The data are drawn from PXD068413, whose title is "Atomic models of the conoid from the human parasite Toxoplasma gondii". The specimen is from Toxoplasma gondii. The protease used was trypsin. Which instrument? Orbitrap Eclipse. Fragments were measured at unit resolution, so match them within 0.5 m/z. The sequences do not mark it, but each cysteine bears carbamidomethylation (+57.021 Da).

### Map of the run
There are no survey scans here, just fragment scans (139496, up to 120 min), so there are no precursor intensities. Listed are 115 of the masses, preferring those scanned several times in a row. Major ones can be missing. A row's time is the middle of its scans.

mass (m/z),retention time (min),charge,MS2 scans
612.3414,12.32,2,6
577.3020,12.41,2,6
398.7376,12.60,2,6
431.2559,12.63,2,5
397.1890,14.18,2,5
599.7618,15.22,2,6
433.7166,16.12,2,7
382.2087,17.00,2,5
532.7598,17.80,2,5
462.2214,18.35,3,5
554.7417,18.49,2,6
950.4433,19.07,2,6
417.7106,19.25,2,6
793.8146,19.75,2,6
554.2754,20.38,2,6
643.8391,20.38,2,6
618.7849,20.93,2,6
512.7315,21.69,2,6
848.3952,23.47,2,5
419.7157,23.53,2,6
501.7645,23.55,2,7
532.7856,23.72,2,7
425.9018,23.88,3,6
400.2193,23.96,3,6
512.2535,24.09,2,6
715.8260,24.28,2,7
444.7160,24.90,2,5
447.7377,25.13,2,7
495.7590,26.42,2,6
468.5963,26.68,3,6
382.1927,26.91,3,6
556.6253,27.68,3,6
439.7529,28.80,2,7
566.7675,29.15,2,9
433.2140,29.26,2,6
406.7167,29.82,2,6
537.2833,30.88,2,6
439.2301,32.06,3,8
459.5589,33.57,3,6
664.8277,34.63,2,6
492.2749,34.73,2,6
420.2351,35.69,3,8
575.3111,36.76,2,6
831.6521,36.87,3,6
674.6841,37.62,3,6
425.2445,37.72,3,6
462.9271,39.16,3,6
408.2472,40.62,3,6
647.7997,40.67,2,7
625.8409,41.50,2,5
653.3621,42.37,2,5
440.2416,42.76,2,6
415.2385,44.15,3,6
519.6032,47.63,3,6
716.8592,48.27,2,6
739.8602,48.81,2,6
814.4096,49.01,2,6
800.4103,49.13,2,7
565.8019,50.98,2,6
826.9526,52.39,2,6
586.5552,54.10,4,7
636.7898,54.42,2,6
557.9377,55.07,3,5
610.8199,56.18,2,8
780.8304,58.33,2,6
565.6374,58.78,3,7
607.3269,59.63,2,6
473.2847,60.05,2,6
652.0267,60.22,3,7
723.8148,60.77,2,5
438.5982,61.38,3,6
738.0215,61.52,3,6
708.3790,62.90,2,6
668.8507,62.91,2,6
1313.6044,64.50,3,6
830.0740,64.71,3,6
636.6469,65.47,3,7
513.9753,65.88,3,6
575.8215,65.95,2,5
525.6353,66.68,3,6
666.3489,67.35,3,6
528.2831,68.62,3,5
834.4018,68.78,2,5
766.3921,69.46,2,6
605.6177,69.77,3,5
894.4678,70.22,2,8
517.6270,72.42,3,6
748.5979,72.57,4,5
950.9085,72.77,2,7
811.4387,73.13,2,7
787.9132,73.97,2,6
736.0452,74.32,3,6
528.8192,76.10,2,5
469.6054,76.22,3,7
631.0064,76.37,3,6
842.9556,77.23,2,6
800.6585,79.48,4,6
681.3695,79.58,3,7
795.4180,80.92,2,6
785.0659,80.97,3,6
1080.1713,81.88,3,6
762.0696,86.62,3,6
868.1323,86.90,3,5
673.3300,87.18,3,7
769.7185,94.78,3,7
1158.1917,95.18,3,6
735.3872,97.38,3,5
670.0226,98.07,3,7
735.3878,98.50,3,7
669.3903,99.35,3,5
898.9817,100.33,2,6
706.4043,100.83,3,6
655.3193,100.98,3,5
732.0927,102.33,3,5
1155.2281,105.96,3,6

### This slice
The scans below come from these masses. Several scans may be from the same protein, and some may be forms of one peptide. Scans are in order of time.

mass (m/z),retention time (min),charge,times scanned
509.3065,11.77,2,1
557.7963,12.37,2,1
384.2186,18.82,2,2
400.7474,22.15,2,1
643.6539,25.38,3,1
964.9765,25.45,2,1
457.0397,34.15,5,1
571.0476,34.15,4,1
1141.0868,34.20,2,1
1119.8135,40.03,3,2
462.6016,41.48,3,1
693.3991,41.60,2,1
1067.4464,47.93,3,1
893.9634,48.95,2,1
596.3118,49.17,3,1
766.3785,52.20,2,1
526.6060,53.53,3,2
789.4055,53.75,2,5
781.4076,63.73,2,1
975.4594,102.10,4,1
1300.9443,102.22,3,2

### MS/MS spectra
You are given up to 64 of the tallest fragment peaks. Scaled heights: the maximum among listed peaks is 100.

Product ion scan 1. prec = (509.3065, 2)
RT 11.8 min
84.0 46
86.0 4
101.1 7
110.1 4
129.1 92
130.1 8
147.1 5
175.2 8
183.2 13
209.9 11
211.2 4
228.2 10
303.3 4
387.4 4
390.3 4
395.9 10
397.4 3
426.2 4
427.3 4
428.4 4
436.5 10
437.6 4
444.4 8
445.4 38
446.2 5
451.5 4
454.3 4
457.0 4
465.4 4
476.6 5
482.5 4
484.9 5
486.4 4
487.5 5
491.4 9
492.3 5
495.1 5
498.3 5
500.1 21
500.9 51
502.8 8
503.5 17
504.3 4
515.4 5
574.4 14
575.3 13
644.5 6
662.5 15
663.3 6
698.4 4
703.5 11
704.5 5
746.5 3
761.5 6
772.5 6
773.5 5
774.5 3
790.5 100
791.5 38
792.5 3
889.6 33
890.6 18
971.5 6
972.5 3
Explained peaks:
m/z 147.1: y1
m/z 303.3: y2
m/z 390.3: y3
m/z 503.5: y4
m/z 574.4: y5
m/z 703.5: y6
m/z 790.5: y7
m/z 395.9: y7²⁺
m/z 889.6: y8
m/z 445.4: y8²⁺
m/z 228.2: b2
m/z 444.4: b4
m/z 515.4: b5
m/z 129.1: y1-H2O
m/z 486.4: y4-NH3
m/z 772.5: y7-H2O
m/z 211.2: b2-NH3
m/z 498.3: b5-NH3
m/z 698.4: b7-NH3
m/z 436.5: b8²⁺ or y8-H2O²⁺
m/z 500.1: precursor-H2O²⁺
m/z 504.3: y4+i
m/z 704.5: y6+i
m/z 791.5: y7+i
m/z 890.6: y8+i
Candidate: KVSEAISRK (confident)
Source protein: Uncharacterized protein (TGRH88_045330, A0A7J6K0H0)

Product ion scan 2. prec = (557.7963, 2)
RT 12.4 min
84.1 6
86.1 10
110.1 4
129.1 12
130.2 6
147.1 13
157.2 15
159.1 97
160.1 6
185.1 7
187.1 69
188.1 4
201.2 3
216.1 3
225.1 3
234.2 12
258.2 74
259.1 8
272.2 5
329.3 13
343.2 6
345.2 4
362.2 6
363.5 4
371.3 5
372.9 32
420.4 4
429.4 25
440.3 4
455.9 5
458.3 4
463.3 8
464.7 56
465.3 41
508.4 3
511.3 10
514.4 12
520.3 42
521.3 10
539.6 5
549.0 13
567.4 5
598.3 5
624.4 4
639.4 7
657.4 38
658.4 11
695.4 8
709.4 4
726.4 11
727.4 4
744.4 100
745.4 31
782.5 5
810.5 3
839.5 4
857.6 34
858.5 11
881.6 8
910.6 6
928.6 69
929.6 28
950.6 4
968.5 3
Explained peaks:
m/z 147.1: y1
m/z 234.2: y2
m/z 362.2: y4
m/z 463.3: y5
m/z 520.3: y6
m/z 657.4: y7
m/z 329.3: y7²⁺
m/z 744.4: y8
m/z 372.9: y8²⁺
m/z 857.6: y9
m/z 429.4: y9²⁺
m/z 928.6: y10
m/z 464.7: y10²⁺
m/z 514.4: y11²⁺
m/z 187.1: b2
m/z 258.2: b3
m/z 371.3: b4
m/z 458.3: b5
m/z 810.5: b9
m/z 881.6: b10
m/z 968.5: b11
m/z 129.1: y1-H2O
m/z 216.1: y2-H2O
m/z 345.2: y4-NH3
m/z 639.4: y7-H2O
m/z 726.4: y8-H2O
m/z 839.5: y9-H2O
m/z 910.6: y10-H2O
m/z 440.3: b5-H2O
m/z 950.6: b11-H2O
m/z 159.1: a2
m/z 343.2: a4
m/z 567.4: a6
m/z 624.4: a7
m/z 782.5: a9
m/z 549.0: precursor-H2O²⁺
m/z 86.1: L/I immonium
m/z 110.1: H immonium
m/z 521.3: y6+i
m/z 658.4: y7+i
m/z 745.4: y8+i
m/z 858.5: y9+i
m/z 929.6: y10+i
Candidate: SVAISHGTGASK (confident)
Source protein: Uncharacterized protein (TGRH88_045330, A0A7J6K0H0)

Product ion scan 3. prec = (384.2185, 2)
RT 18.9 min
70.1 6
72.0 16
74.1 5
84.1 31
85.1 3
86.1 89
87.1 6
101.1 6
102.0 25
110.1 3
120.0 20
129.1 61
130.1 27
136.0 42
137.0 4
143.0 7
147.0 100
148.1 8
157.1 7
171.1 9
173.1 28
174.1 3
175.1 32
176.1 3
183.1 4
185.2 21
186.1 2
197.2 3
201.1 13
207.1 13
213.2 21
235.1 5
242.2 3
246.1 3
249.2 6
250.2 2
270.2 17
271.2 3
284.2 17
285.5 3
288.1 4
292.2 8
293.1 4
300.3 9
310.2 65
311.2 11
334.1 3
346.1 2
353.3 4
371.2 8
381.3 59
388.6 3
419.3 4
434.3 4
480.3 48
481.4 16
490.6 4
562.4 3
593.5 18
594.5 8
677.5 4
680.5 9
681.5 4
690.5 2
Explained peaks:
m/z 310.2: y2
m/z 381.3: y3
m/z 480.3: y4
m/z 593.5: y5
m/z 680.5: y6
m/z 175.1: b2
m/z 288.1: b3
m/z 129.1: y1-H2O
m/z 292.2: y2-H2O
m/z 157.1: b2-H2O
m/z 270.2: b3-H2O
m/z 147.0: a2 or y1
m/z 72.0: V immonium
m/z 86.1: L/I immonium
m/z 136.0: Y immonium
m/z 481.4: y4+i
m/z 594.5: y5+i
m/z 681.5: y6+i
Candidate: SSLVAYK (confident)
Source protein: Uncharacterized protein (TGRH88_045330, A0A7J6K0H0)

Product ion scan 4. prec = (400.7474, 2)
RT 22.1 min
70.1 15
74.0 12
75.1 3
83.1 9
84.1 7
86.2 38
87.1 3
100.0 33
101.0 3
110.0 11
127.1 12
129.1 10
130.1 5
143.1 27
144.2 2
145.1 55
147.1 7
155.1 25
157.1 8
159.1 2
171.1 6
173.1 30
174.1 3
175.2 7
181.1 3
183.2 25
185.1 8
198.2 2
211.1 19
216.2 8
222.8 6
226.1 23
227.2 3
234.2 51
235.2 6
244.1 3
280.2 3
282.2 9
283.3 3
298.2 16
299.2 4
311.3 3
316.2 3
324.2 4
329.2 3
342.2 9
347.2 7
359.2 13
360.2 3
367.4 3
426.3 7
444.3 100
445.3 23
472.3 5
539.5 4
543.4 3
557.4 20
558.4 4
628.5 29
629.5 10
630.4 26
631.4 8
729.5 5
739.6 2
Explained peaks:
m/z 147.1: y1
m/z 234.2: y2
m/z 347.2: y3
m/z 444.3: y4
m/z 557.4: y5
m/z 628.5: y6
m/z 729.5: y7
m/z 173.1: b2
m/z 244.1: b3
m/z 129.1: y1-H2O
m/z 155.1: b2-H2O
m/z 226.1: b3-H2O
m/z 145.1: a2
m/z 70.1: P immonium
m/z 86.2: L/I immonium
m/z 445.3: y4+i
m/z 558.4: y5+i
m/z 629.5: y6+i
Candidate: ATALPISK (confident)
Source protein: Uncharacterized protein (TGRH88_045330, A0A7J6K0H0)

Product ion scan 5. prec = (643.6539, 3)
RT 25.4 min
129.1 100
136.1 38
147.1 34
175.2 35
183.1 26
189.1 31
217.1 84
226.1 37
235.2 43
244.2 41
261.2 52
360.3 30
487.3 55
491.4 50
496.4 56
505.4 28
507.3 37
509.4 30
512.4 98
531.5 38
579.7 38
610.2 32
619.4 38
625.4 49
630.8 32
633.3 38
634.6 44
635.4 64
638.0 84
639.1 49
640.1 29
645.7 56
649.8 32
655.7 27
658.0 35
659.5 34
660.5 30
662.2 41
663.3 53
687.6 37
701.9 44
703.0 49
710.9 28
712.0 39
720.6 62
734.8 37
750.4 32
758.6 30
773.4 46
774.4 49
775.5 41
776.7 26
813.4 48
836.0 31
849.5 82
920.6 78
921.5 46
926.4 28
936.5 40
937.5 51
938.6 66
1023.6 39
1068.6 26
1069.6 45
Explained peaks:
m/z 147.1: y1
m/z 261.2: y2
m/z 360.3: y3
m/z 507.3: y4
m/z 663.3: y6
m/z 849.5: y8
m/z 920.6: y9
m/z 710.9: y14²⁺
m/z 244.2: b2
m/z 505.4: b9²⁺
m/z 712.0: b14²⁺
m/z 129.1: y1-H2O
m/z 638.0: precursor-H2O³⁺
m/z 921.5: y9+i
Candidate: ENQHGSDKLAGEGVFVNK (confident)
Source protein: Uncharacterized protein (TGRH88_045330, A0A7J6K0H0)

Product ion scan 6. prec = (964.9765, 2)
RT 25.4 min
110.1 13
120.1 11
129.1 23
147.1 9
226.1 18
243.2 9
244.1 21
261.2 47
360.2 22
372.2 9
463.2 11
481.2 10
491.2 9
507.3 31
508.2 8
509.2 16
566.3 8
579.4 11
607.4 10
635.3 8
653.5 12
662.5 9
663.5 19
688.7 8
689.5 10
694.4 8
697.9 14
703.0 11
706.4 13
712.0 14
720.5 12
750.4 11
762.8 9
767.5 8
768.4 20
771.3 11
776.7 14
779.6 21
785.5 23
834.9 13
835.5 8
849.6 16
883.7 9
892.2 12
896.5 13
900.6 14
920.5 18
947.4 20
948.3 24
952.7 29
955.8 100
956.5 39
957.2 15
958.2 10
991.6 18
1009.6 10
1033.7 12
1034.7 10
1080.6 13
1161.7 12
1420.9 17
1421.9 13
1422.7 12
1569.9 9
The same neutral mass as scan 5, at another charge and at about the same time. Recurring here: that scan's b14²⁺, y1, y2, y3, y4, y6, y8 and y9.
Explained peaks:
m/z 147.1: y1
m/z 261.2: y2
m/z 360.2: y3
m/z 507.3: y4
m/z 663.5: y6
m/z 849.6: y8
m/z 920.5: y9
m/z 1033.7: y10
m/z 1161.7: y11
m/z 1420.9: y14
m/z 779.6: y15²⁺
m/z 900.6: y17²⁺
m/z 244.1: b2
m/z 372.2: b3
m/z 509.2: b4
m/z 566.3: b5
m/z 768.4: b7
m/z 896.5: b8
m/z 1009.6: b9
m/z 1080.6: b10
m/z 662.5: b13²⁺
m/z 712.0: b14²⁺
m/z 785.5: b15²⁺
m/z 129.1: y1-H2O
m/z 243.2: y2-H2O
m/z 226.1: b2-H2O
m/z 491.2: b4-H2O
m/z 635.3: b6-H2O
m/z 750.4: b7-H2O
m/z 481.2: a4
m/z 955.8: precursor-H2O²⁺
m/z 110.1: H immonium
m/z 120.1: F immonium
m/z 508.2: y4+i
m/z 1421.9: y14+i
Candidate: ENQHGSDKLAGEGVFVNK (confident)
Source protein: Uncharacterized protein (TGRH88_045330, A0A7J6K0H0)

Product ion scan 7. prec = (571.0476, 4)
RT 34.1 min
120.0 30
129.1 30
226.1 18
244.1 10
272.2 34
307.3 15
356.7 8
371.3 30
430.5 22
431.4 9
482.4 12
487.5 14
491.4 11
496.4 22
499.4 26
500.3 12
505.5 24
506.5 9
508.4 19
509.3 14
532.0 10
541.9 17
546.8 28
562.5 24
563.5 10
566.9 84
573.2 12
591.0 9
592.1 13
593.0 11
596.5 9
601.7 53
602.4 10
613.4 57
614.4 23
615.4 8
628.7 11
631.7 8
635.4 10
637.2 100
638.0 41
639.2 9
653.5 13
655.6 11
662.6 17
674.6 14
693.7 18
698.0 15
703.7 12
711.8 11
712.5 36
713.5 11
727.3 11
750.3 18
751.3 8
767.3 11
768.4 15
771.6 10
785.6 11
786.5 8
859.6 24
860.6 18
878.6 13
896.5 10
Compared with scan 5, this peptide measures about 352.22 Da heavier. The peaks in common include scan 5's b2 and b14²⁺. Shifted by that mass: scan 5's y1 to 499.4 (y4 here), y2 to 613.4 (y5 here), y3 to 712.5 (y6 here), y4 to 859.6 (y7 here).
Explained peaks:
m/z 272.2: y2
m/z 371.3: y3
m/z 499.4: y4
m/z 613.4: y5
m/z 712.5: y6
m/z 859.6: y7
m/z 601.7: y11²⁺
m/z 637.2: y12²⁺
m/z 693.7: y13²⁺
m/z 244.1: b2
m/z 768.4: b7
m/z 662.6: b13²⁺
m/z 711.8: b14²⁺
m/z 785.6: b15²⁺
m/z 482.4: y4-NH3
m/z 226.1: b2-H2O
m/z 750.3: b7-H2O
m/z 505.5: b9²⁺ or y14³⁺
m/z 566.9: precursor-H2O⁴⁺
m/z 120.0: F immonium
m/z 614.4: y5+i
m/z 713.5: y6+i
Candidate: ENQHGSDKLAGEGVFVNKVPR (confident)
Source protein: Uncharacterized protein (TGRH88_045330, A0A7J6K0H0)

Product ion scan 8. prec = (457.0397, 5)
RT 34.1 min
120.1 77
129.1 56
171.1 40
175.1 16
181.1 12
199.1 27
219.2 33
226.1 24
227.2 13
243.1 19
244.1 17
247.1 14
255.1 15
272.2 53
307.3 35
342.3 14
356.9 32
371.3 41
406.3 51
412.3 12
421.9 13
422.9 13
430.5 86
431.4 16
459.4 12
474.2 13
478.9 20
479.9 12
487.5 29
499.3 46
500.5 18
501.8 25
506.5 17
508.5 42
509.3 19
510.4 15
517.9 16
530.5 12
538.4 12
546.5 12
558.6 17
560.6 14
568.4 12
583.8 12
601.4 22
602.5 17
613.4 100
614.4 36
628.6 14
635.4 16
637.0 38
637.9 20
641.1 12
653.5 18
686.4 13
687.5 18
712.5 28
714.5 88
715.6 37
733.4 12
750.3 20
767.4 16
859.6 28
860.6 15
Same neutral mass as scan 7, at another charge and at about the same time. The peaks in common include scan 7's y2, y3, y4, y5, y6, y7, y11²⁺ and y12²⁺.
Explained peaks:
m/z 175.1: y1
m/z 272.2: y2
m/z 371.3: y3
m/z 499.3: y4
m/z 613.4: y5
m/z 307.3: y5²⁺
m/z 712.5: y6
m/z 356.9: y6²⁺
m/z 859.6: y7
m/z 430.5: y7²⁺
m/z 508.5: y9²⁺
m/z 601.4: y11²⁺
m/z 637.0: y12²⁺
m/z 226.1: b2-H2O
m/z 750.3: b7-H2O
m/z 255.1: y2-NH3 or b4²⁺
m/z 653.5: b13-H2O²⁺ or b6
m/z 120.1: F immonium
m/z 614.4: y5+i
m/z 860.6: y7+i
Candidate: ENQHGSDKLAGEGVFVNKVPR (confident)
Source protein: Uncharacterized protein (TGRH88_045330, A0A7J6K0H0)

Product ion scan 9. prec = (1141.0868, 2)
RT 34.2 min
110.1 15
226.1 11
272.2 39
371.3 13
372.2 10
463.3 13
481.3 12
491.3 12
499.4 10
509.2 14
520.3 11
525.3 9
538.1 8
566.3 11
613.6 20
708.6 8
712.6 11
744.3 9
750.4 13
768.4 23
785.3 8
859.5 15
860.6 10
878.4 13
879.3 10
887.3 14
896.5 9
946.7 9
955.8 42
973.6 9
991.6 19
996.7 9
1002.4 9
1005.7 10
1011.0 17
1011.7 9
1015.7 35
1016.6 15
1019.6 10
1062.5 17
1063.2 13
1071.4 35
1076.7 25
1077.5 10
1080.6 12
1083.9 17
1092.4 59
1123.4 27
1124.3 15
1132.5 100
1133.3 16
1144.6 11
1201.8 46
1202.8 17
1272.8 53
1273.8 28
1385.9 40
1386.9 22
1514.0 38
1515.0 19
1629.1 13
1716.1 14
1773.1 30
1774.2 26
The same neutral mass as scan 7, in a different charge state and at about the same time. The peaks in common include scan 7's b7, y2, y3, y4, y5, y6 and y7.
Explained peaks:
m/z 272.2: y2
m/z 371.3: y3
m/z 499.4: y4
m/z 613.6: y5
m/z 712.6: y6
m/z 859.5: y7
m/z 1015.7: y9
m/z 1144.6: y10
m/z 1201.8: y11
m/z 1272.8: y12
m/z 1385.9: y13
m/z 1514.0: y14
m/z 1629.1: y15
m/z 1716.1: y16
m/z 1773.1: y17
m/z 887.3: y17²⁺
m/z 955.8: y18²⁺
m/z 1019.6: y19²⁺
m/z 1076.7: y20²⁺
m/z 509.2: b4
m/z 566.3: b5
m/z 768.4: b7
m/z 896.5: b8
m/z 1080.6: b10
m/z 1005.7: b19²⁺
m/z 946.7: y18-H2O²⁺
m/z 226.1: b2-H2O
m/z 491.3: b4-H2O
m/z 750.4: b7-H2O
m/z 991.6: b9-H2O
m/z 481.3: a4
m/z 878.4: b8-H2O or y17-H2O²⁺
m/z 1132.5: precursor-H2O²⁺
m/z 110.1: H immonium
m/z 860.6: y7+i
m/z 1016.6: y9+i
m/z 1202.8: y11+i
m/z 1273.8: y12+i
m/z 1386.9: y13+i
m/z 1515.0: y14+i
m/z 1774.2: y17+i
Candidate: ENQHGSDKLAGEGVFVNKVPR (confident)
Source protein: Uncharacterized protein (TGRH88_045330, A0A7J6K0H0)

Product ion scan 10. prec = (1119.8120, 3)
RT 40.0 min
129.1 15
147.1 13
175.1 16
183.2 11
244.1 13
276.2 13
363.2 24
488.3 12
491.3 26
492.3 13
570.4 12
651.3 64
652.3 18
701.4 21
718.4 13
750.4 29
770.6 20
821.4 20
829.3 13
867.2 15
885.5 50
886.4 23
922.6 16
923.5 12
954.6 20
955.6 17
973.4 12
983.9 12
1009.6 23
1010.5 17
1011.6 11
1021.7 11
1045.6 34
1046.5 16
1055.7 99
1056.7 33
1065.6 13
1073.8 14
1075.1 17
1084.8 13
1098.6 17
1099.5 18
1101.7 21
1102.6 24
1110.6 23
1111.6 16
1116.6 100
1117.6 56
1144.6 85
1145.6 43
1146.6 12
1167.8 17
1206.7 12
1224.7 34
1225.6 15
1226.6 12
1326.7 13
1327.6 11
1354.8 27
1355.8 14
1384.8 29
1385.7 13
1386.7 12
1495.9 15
Explained peaks:
m/z 147.1: y1
m/z 276.2: y2
m/z 363.2: y3
m/z 491.3: y5
m/z 651.3: y6
m/z 750.4: y7
m/z 922.6: y9
m/z 1009.6: y10
m/z 1110.6: y11
m/z 1167.8: y12
m/z 1224.7: y13
m/z 1384.8: y14
m/z 244.1: b2
m/z 570.4: b5
m/z 770.6: b7
m/z 885.5: b8
m/z 1045.6: b9
m/z 1144.6: b10
m/z 1354.8: b12
m/z 1206.7: y13-H2O
m/z 1116.6: a10
m/z 1326.7: a12
m/z 129.1: a1 or y1-H2O
m/z 821.4: y8 or y16²⁺
m/z 652.3: y6+i
m/z 886.4: b8+i
m/z 923.5: y9+i
m/z 1010.5: y10+i
m/z 1046.5: b9+i
m/z 1111.6: y11+i
m/z 1145.6: b10+i
m/z 1225.6: y13+i
m/z 1355.8: b12+i
m/z 1385.7: y14+i
Candidate: RSPQTAEDCVPLSCNEQCGGTSTAVCGASEK with an M+1 precursor (likely); or RSPQTAEDCVPLSCN(deam)EQCGGTSTAVCGASEK (unlikely)
Either deamidation, or the instrument picked a heavier isotope.
Source protein: Uncharacterized protein (TGRH88_045330, A0A7J6K0H0)

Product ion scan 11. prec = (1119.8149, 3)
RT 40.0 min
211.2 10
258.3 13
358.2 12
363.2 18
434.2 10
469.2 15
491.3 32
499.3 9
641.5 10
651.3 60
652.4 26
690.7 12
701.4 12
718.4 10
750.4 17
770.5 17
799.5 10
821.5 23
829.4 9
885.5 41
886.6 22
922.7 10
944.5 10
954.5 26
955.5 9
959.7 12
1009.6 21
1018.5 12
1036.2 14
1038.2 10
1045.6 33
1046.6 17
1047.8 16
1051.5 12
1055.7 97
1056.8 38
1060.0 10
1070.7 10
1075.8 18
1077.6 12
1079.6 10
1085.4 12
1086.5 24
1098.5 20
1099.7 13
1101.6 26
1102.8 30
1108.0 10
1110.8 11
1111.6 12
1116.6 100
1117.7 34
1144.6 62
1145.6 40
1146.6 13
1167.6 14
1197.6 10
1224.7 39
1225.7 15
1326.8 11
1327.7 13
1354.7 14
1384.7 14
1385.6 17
Explained peaks:
m/z 363.2: y3
m/z 434.2: y4
m/z 491.3: y5
m/z 651.3: y6
m/z 750.4: y7
m/z 821.5: y8
m/z 1009.6: y10
m/z 1167.6: y12
m/z 1224.7: y13
m/z 1384.7: y14
m/z 469.2: b4
m/z 641.5: b6
m/z 770.5: b7
m/z 885.5: b8
m/z 1045.6: b9
m/z 1144.6: b10
m/z 1354.7: b12
m/z 1086.5: b19-H2O²⁺
m/z 652.4: y6+i
m/z 886.6: b8+i
m/z 1046.6: b9+i
m/z 1145.6: b10+i
m/z 1225.7: y13+i
Candidate: RSPQTAEDCVPLSCNEQCGGTSTAVCGASEK with an M+1 precursor (confident)
Source protein: Uncharacterized protein (TGRH88_045330, A0A7J6K0H0)

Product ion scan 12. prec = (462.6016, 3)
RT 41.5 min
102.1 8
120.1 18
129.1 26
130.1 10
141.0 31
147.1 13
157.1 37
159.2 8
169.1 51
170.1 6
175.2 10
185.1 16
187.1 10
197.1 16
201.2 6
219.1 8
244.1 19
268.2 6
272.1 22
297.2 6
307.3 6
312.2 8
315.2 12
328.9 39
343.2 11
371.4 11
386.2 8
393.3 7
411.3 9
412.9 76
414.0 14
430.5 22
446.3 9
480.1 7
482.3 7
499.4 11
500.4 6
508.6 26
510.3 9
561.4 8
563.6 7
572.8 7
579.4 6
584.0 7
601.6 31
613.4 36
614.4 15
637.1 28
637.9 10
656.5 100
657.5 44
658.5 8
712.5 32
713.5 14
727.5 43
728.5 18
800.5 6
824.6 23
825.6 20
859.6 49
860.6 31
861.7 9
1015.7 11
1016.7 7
Compared with scan 9, this peptide measures about 895.38 Da lighter. Shared peaks include that scan's y2, y5, y6 and y7. Moved by the same mass: that scan's b10 to 185.1 (b2 here).
Explained peaks:
m/z 175.2: y1
m/z 272.1: y2
m/z 613.4: y5
m/z 307.3: y5²⁺
m/z 712.5: y6
m/z 859.6: y7
m/z 430.5: y7²⁺
m/z 480.1: y8²⁺
m/z 572.8: y10²⁺
m/z 601.6: y11²⁺
m/z 637.1: y12²⁺
m/z 185.1: b2
m/z 482.3: y4-NH3
m/z 328.9: b7-H2O²⁺
m/z 343.2: a4
m/z 157.1: a2 or y1-H2O
m/z 499.4: y4 or b10-H2O²⁺
m/z 508.6: y9²⁺ or b10²⁺
m/z 1015.7: y9 or b10
m/z 120.1: F immonium
m/z 614.4: y5+i
m/z 713.5: y6+i
m/z 860.6: y7+i
Candidate: LAGEGVFVNKVPR (confident)
Source protein: Uncharacterized protein (TGRH88_045330, A0A7J6K0H0)

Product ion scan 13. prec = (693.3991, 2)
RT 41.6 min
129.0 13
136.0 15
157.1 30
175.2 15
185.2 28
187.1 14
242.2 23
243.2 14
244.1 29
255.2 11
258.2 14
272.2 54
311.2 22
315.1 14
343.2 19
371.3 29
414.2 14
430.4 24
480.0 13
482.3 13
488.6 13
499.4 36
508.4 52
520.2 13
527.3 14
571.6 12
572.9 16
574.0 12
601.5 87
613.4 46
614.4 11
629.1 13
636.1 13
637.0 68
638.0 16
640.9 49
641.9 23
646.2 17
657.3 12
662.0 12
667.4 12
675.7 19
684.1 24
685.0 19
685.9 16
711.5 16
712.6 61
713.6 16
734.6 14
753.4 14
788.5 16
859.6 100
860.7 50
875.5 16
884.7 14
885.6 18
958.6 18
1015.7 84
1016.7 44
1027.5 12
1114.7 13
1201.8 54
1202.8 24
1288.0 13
The same neutral mass as scan 12, in a different charge state and at about the same time. Shared peaks include that scan's y5, y6, y7, y7²⁺, y8²⁺, y10²⁺, y11²⁺ and y12²⁺.
Explained peaks:
m/z 175.2: y1
m/z 272.2: y2
m/z 499.4: y4
m/z 613.4: y5
m/z 712.6: y6
m/z 859.6: y7
m/z 430.4: y7²⁺
m/z 958.6: y8
m/z 480.0: y8²⁺
m/z 1015.7: y9
m/z 572.9: y10²⁺
m/z 1201.8: y11
m/z 601.5: y11²⁺
m/z 637.0: y12²⁺
m/z 185.2: b2
m/z 242.2: b3
m/z 527.3: b6
m/z 1114.7: b11
m/z 255.2: y2-NH3
m/z 482.3: y4-NH3
m/z 343.2: a4
m/z 157.1: a2 or y1-H2O
m/z 371.3: y3 or b4
m/z 508.4: y9²⁺ or b10²⁺
m/z 614.4: y5+i
m/z 713.6: y6+i
m/z 860.7: y7+i
m/z 1016.7: y9+i
m/z 1202.8: y11+i
Candidate: LAGEGVFVNKVPR (confident)
Source protein: Uncharacterized protein (TGRH88_045330, A0A7J6K0H0)

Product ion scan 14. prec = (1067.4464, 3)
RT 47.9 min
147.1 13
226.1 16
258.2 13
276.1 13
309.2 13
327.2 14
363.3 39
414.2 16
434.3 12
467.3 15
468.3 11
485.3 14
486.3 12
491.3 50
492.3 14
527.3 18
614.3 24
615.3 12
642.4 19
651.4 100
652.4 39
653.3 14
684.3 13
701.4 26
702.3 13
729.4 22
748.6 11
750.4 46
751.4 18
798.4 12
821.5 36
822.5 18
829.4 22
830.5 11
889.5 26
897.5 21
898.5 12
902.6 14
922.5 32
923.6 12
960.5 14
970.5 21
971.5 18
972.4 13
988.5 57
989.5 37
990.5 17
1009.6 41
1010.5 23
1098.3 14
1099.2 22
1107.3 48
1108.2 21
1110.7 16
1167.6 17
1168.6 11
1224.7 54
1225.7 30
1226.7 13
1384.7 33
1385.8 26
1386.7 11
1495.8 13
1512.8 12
Explained peaks:
m/z 147.1: y1
m/z 276.1: y2
m/z 363.3: y3
m/z 434.3: y4
m/z 491.3: y5
m/z 651.4: y6
m/z 750.4: y7
m/z 821.5: y8
m/z 922.5: y9
m/z 1009.6: y10
m/z 1110.7: y11
m/z 1167.6: y12
m/z 1224.7: y13
m/z 1384.7: y14
m/z 1512.8: y15
m/z 1107.3: y21²⁺
m/z 414.2: b4
m/z 485.3: b5
m/z 614.3: b6
m/z 729.4: b7
m/z 889.5: b8
m/z 988.5: b9
m/z 258.2: y2-H2O
m/z 1098.3: y21-H2O²⁺
m/z 467.3: b5-H2O
m/z 970.5: b9-H2O
m/z 701.4: a7
m/z 960.5: a9
m/z 492.3: y5+i
m/z 615.3: b6+i
m/z 652.4: y6+i
m/z 751.4: y7+i
m/z 822.5: y8+i
m/z 923.6: y9+i
m/z 989.5: b9+i
m/z 1010.5: y10+i
m/z 1168.6: y12+i
m/z 1225.7: y13+i
m/z 1385.8: y14+i
Candidate: SPQTAEDCVPLSCNEQCGGTSTAVCGASEK (confident)
Source protein: Uncharacterized protein (TGRH88_045330, A0A7J6K0H0)

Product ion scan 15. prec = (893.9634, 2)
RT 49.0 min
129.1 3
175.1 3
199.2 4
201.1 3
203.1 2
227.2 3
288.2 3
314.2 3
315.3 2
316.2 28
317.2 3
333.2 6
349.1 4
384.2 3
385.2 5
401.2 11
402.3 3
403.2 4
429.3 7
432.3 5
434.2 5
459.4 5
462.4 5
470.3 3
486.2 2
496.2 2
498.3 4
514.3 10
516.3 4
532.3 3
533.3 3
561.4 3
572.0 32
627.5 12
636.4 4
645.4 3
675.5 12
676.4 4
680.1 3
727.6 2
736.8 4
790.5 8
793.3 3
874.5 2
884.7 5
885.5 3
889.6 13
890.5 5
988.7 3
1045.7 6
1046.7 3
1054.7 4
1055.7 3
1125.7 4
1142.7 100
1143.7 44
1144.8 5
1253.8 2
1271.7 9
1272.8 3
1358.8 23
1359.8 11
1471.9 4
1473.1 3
Explained peaks:
m/z 459.4: y4
m/z 675.5: y6
m/z 790.5: y7
m/z 889.6: y8
m/z 988.7: y9
m/z 1045.7: y10
m/z 1142.7: y11
m/z 572.0: y11²⁺
m/z 1271.7: y12
m/z 636.4: y12²⁺
m/z 1358.8: y13
m/z 680.1: y13²⁺
m/z 1471.9: y14
m/z 203.1: b2
m/z 316.2: b3
m/z 429.3: b4
m/z 516.3: b5
m/z 645.4: b6
m/z 385.2: y3-NH3
m/z 514.3: y10-H2O²⁺
m/z 1125.7: y11-NH3
m/z 1253.8: y12-H2O
m/z 498.3: b5-H2O
m/z 288.2: a3
m/z 401.2: a4
m/z 627.5: b6-H2O or y12-H2O²⁺
m/z 676.4: y6+i
m/z 890.5: y8+i
m/z 1046.7: y10+i
m/z 1143.7: y11+i
m/z 1272.8: y12+i
m/z 1359.8: y13+i
m/z 1473.1: y14+i
Candidate: SDILSEPGVVDSEGKVR (confident)
Source protein: Uncharacterized protein (TGRH88_045330, A0A7J6K0H0)

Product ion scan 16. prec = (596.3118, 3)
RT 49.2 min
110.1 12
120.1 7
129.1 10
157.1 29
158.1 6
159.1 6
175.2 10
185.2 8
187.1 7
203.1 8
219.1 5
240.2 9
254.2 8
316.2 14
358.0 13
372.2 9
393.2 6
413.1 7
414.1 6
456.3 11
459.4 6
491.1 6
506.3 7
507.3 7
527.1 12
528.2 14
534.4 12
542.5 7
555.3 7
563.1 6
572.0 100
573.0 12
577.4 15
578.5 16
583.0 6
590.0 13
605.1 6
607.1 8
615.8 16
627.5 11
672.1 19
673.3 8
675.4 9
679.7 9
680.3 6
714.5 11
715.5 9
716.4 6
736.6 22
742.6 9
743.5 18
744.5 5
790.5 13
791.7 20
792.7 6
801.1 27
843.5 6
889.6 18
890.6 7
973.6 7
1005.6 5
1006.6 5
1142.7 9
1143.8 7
Same neutral mass as scan 15, at another charge and at about the same time. Recurring here: that scan's b2, b3, y4, y6, y7, y8, y11 and y11²⁺.
Explained peaks:
m/z 175.2: y1
m/z 459.4: y4
m/z 675.4: y6
m/z 790.5: y7
m/z 889.6: y8
m/z 1142.7: y11
m/z 572.0: y11²⁺
m/z 736.6: y14²⁺
m/z 203.1: b2
m/z 316.2: b3
m/z 742.6: b7
m/z 157.1: y1-H2O
m/z 185.2: b2-H2O
m/z 627.5: y12-H2O²⁺ or b6-H2O
m/z 890.6: y8+i
m/z 1143.8: y11+i
Candidate: SDILSEPGVVDSEGKVR (confident)
Source protein: Uncharacterized protein (TGRH88_045330, A0A7J6K0H0)

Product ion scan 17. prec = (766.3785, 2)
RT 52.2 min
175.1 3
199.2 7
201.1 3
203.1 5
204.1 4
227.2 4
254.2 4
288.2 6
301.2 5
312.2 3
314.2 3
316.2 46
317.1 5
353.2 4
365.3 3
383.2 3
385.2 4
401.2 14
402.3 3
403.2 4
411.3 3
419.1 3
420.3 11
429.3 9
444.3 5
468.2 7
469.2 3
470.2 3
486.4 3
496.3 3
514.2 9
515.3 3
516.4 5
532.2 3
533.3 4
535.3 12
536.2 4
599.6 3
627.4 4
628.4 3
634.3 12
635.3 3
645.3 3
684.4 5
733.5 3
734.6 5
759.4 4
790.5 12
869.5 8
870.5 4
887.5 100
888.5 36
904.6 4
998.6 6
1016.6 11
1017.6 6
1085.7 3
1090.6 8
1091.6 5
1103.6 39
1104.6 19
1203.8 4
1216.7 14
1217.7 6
Compared with scan 15, this peptide measures about 255.17 Da lighter. The peaks in common include scan 15's b2, b3, b4, b5 and b6. Shifted by that mass: that scan's y6 to 420.3 (y4 here), y7 to 535.3 (y5 here), y8 to 634.3 (y6 here), y9 to 733.5 (y7 here), y10 to 790.5 (y8 here).
Explained peaks:
m/z 420.3: y4
m/z 535.3: y5
m/z 634.3: y6
m/z 733.5: y7
m/z 790.5: y8
m/z 887.5: y9
m/z 444.3: y9²⁺
m/z 1016.6: y10
m/z 1103.6: y11
m/z 1216.7: y12
m/z 203.1: b2
m/z 316.2: b3
m/z 429.3: b4
m/z 516.4: b5
m/z 645.3: b6
m/z 403.2: y4-NH3
m/z 869.5: y9-H2O
m/z 998.6: y10-H2O
m/z 411.3: b4-H2O
m/z 627.4: b6-H2O
m/z 175.1: a2
m/z 288.2: a3
m/z 401.2: a4
m/z 536.2: y5+i
m/z 635.3: y6+i
m/z 888.5: y9+i
m/z 1017.6: y10+i
m/z 1104.6: y11+i
m/z 1217.7: y12+i
Candidate: SDILSEPGVVDSEGK (confident)
Source protein: Uncharacterized protein (TGRH88_045330, A0A7J6K0H0)

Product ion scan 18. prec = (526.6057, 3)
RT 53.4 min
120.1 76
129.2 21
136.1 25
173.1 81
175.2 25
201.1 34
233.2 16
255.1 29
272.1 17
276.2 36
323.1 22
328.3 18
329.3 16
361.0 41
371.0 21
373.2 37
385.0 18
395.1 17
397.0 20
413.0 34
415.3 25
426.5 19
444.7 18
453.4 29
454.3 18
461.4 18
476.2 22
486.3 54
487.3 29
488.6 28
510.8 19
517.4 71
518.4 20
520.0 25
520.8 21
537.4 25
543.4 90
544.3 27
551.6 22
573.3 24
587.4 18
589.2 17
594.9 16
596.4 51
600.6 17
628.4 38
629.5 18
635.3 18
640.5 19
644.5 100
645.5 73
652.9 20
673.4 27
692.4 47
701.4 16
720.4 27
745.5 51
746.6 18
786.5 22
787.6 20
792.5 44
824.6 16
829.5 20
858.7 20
Explained peaks:
m/z 175.2: y1
m/z 272.1: y2
m/z 373.2: y3
m/z 486.3: y4
m/z 543.4: y5
m/z 644.5: y6
m/z 745.5: y7
m/z 858.7: y8
m/z 201.1: b2
m/z 476.2: b4
m/z 573.3: b5
m/z 720.4: b6
m/z 173.1: a2
m/z 544.3: y5+i
m/z 746.6: y7+i
Candidate: SLM(ox)QPM(ox)LTTGITPR (confident)
Source protein: Uncharacterized protein (TGRH88_045330, A0A7J6K0H0)

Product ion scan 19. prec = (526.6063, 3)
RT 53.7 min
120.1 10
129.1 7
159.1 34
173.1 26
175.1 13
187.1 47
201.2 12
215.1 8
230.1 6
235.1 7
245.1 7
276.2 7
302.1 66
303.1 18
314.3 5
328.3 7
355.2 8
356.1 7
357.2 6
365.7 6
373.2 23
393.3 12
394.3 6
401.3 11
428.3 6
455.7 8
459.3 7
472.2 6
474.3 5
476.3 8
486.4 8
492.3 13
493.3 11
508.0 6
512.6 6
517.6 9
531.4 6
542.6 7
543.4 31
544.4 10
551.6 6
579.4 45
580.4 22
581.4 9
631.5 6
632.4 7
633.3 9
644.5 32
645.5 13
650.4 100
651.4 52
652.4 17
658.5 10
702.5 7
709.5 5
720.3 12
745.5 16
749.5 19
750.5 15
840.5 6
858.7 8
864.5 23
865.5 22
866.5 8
The same precursor as scan 18 and at about the same time. Recurring here: scan 18's b6, y1, y3, y4, y5, y6, y7 and y8.
Explained peaks:
m/z 175.1: y1
m/z 373.2: y3
m/z 187.1: y3²⁺
m/z 486.4: y4
m/z 543.4: y5
m/z 644.5: y6
m/z 745.5: y7
m/z 858.7: y8
m/z 201.2: b2
m/z 476.3: b4
m/z 720.3: b6
m/z 355.2: y3-H2O
m/z 840.5: y8-H2O
m/z 173.1: a2
m/z 544.4: y5+i
m/z 645.5: y6+i
Candidate: SLM(ox)QPM(ox)LTTGITPR (probable)
Source protein: Uncharacterized protein (TGRH88_045330, A0A7J6K0H0)

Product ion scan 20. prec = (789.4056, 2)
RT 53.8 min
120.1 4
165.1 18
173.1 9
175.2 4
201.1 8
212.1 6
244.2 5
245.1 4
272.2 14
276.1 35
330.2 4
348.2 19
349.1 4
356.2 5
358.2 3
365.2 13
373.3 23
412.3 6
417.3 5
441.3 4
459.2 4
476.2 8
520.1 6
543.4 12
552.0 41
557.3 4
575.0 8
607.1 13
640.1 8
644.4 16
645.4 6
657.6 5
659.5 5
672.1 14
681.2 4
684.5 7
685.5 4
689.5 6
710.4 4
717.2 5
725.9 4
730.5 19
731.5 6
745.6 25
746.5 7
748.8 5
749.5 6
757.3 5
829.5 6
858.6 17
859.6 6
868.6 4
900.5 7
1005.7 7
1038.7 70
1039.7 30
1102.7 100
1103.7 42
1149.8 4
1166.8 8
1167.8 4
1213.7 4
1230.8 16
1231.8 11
Same neutral mass as scan 19, at another charge and at about the same time. The peaks in common include that scan's b2, b4, y1, y3, y5, y6, y7 and y8.
Explained peaks:
m/z 175.2: y1
m/z 272.2: y2
m/z 373.3: y3
m/z 543.4: y5
m/z 644.4: y6
m/z 745.6: y7
m/z 858.6: y8
m/z 1005.7: y9
m/z 1102.7: y10
m/z 552.0: y10²⁺
m/z 1230.8: y11
m/z 689.5: y12²⁺
m/z 201.1: b2
m/z 348.2: b3
m/z 476.2: b4
m/z 356.2: y3-NH3
m/z 1213.7: y11-NH3
m/z 607.1: y11-H2O²⁺
m/z 330.2: b3-H2O
m/z 459.2: b4-NH3
m/z 173.1: a2
m/z 645.4: y6+i
m/z 746.5: y7+i
m/z 859.6: y8+i
m/z 1103.7: y10+i
m/z 1231.8: y11+i
Candidate: SLM(ox)QPM(ox)LTTGITPR (confident)
Source protein: Uncharacterized protein (TGRH88_045330, A0A7J6K0H0)

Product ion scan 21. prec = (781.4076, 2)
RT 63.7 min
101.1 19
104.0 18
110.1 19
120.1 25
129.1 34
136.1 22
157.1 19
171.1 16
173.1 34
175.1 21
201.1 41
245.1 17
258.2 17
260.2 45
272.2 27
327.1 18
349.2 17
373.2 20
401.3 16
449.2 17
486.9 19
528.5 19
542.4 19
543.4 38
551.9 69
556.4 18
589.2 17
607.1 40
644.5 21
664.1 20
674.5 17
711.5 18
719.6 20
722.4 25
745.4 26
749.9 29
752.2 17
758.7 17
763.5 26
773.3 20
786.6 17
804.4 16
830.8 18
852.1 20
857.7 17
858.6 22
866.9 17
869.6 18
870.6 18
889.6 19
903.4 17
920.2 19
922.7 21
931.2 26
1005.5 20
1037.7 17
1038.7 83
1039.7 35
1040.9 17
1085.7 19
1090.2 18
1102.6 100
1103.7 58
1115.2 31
Against scan 18, this peptide measures about 15.99 Da lighter. Recurring here: scan 18's b2, y1, y2, y3, y5, y6, y7 and y8.
Explained peaks:
m/z 175.1: y1
m/z 272.2: y2
m/z 373.2: y3
m/z 543.4: y5
m/z 644.5: y6
m/z 745.4: y7
m/z 858.6: y8
m/z 1005.5: y9
m/z 1102.6: y10
m/z 551.9: y10²⁺
m/z 201.1: b2
m/z 157.1: y1-H2O
m/z 173.1: a2
m/z 104.0: M immonium
m/z 1103.7: y10+i
Candidate: SLMQPM(ox)LTTGITPR (confident)
Source protein: Uncharacterized protein (TGRH88_045330, A0A7J6K0H0)

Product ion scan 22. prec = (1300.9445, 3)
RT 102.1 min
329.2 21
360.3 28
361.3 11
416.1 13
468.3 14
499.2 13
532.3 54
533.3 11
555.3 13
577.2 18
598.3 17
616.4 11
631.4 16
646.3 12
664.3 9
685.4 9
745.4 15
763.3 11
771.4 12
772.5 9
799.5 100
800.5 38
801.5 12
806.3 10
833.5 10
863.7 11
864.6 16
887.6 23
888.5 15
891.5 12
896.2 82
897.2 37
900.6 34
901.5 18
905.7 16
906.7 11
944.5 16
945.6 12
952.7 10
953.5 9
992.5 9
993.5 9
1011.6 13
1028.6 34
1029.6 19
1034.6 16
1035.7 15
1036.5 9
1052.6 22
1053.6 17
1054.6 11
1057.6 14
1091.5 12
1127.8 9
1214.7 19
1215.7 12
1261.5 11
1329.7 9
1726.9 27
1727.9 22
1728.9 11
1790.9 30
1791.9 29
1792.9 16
Explained peaks:
m/z 360.3: y3
m/z 532.3: y5
m/z 631.4: y6
m/z 799.5: y8
m/z 900.6: y9
m/z 1028.6: y10
m/z 1127.8: y11
m/z 1214.7: y12
m/z 1329.7: y13
m/z 1790.9: y17
m/z 896.2: y17²⁺
m/z 952.7: y18²⁺
m/z 905.7: b9
m/z 1052.6: b10
m/z 685.4: y7-NH3
m/z 1011.6: y10-NH3
m/z 468.3: b5-NH3
m/z 1034.6: b10-H2O
m/z 533.3: y5+i
m/z 800.5: y8+i
m/z 901.5: y9+i
m/z 906.7: b9+i
m/z 1029.6: y10+i
m/z 1053.6: b10+i
m/z 1215.7: y12+i
m/z 1791.9: y17+i
Candidate: QEGGLSSFVFPCASTVSLQIPGCM(ox)DSVQTPAVGDQGR with an M+2 precursor (probable)
Source protein: Uncharacterized protein (TGRH88_045330, A0A7J6K0H0)

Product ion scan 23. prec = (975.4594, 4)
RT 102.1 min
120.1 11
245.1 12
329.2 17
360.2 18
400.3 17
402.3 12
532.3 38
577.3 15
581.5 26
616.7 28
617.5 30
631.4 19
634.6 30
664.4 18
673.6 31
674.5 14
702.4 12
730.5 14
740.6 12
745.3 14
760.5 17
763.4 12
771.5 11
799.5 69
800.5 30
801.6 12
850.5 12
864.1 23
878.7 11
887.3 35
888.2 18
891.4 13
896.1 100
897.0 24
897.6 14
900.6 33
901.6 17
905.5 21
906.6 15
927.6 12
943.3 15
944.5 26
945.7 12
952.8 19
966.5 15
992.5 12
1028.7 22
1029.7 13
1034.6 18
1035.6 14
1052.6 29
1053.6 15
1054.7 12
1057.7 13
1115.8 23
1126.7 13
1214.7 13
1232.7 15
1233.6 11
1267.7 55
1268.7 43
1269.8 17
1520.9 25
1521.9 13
Explained peaks:
m/z 360.2: y3
m/z 532.3: y5
m/z 631.4: y6
m/z 702.4: y7
m/z 799.5: y8
m/z 400.3: y8²⁺
m/z 900.6: y9
m/z 1028.7: y10
m/z 1214.7: y12
m/z 896.1: y17²⁺
m/z 952.8: y18²⁺
m/z 905.5: b9
m/z 1052.6: b10
m/z 1034.6: b10-H2O
m/z 120.1: F immonium
m/z 800.5: y8+i
m/z 901.6: y9+i
m/z 906.6: b9+i
m/z 1029.7: y10+i
m/z 1053.6: b10+i
Candidate: QEGGLSSFVFPCASTVSLQIPGCM(ox)DSVQTPAVGDQGR (probable)
Source protein: Uncharacterized protein (TGRH88_045330, A0A7J6K0H0)

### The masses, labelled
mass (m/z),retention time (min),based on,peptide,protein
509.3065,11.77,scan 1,KVSEAISRK,Uncharacterized protein (A0A7J6K0H0)
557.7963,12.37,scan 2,SVAISHGTGASK,Uncharacterized protein (A0A7J6K0H0)
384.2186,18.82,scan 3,SSLVAYK,Uncharacterized protein (A0A7J6K0H0)
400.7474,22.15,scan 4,ATALPISK,Uncharacterized protein (A0A7J6K0H0)
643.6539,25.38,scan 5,ENQHGSDKLAGEGVFVNK,Uncharacterized protein (A0A7J6K0H0)
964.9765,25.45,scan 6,ENQHGSDKLAGEGVFVNK,Uncharacterized protein (A0A7J6K0H0)
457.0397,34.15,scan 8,ENQHGSDKLAGEGVFVNKVPR,Uncharacterized protein (A0A7J6K0H0)
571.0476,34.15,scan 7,ENQHGSDKLAGEGVFVNKVPR,Uncharacterized protein (A0A7J6K0H0)
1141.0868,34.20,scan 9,ENQHGSDKLAGEGVFVNKVPR,Uncharacterized protein (A0A7J6K0H0)
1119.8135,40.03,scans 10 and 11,RSPQTAEDCVPLSCNEQCGGTSTAVCGASEK with an M+1 precursor,Uncharacterized protein (A0A7J6K0H0)
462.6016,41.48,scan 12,LAGEGVFVNKVPR,Uncharacterized protein (A0A7J6K0H0)
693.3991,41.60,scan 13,LAGEGVFVNKVPR,Uncharacterized protein (A0A7J6K0H0)
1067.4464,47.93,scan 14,SPQTAEDCVPLSCNEQCGGTSTAVCGASEK,Uncharacterized protein (A0A7J6K0H0)
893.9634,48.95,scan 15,SDILSEPGVVDSEGKVR,Uncharacterized protein (A0A7J6K0H0)
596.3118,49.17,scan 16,SDILSEPGVVDSEGKVR,Uncharacterized protein (A0A7J6K0H0)
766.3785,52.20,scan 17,SDILSEPGVVDSEGK,Uncharacterized protein (A0A7J6K0H0)
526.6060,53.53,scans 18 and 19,SLM(ox)QPM(ox)LTTGITPR,Uncharacterized protein (A0A7J6K0H0)
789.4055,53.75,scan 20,SLM(ox)QPM(ox)LTTGITPR,Uncharacterized protein (A0A7J6K0H0)
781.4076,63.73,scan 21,SLMQPM(ox)LTTGITPR,Uncharacterized protein (A0A7J6K0H0)
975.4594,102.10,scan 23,QEGGLSSFVFPCASTVSLQIPGCM(ox)DSVQTPAVGDQGR,Uncharacterized protein (A0A7J6K0H0)
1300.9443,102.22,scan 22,QEGGLSSFVFPCASTVSLQIPGCM(ox)DSVQTPAVGDQGR with an M+2 precursor,Uncharacterized protein (A0A7J6K0H0)

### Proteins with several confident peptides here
- Scans 1, 2, 3, 4, 5, 6, 7, 8, 9, 10, 11, 12, 13, 14, 15, 16, 17, 18, 19, 20, 21, 22 and 23: 13 peptides of Uncharacterized protein (TGRH88_045330, A0A7J6K0H0). These scans cover residues 402-422, 467-480, 487-495, 507-531, 545-551 and 557-636 of its 1816 residues.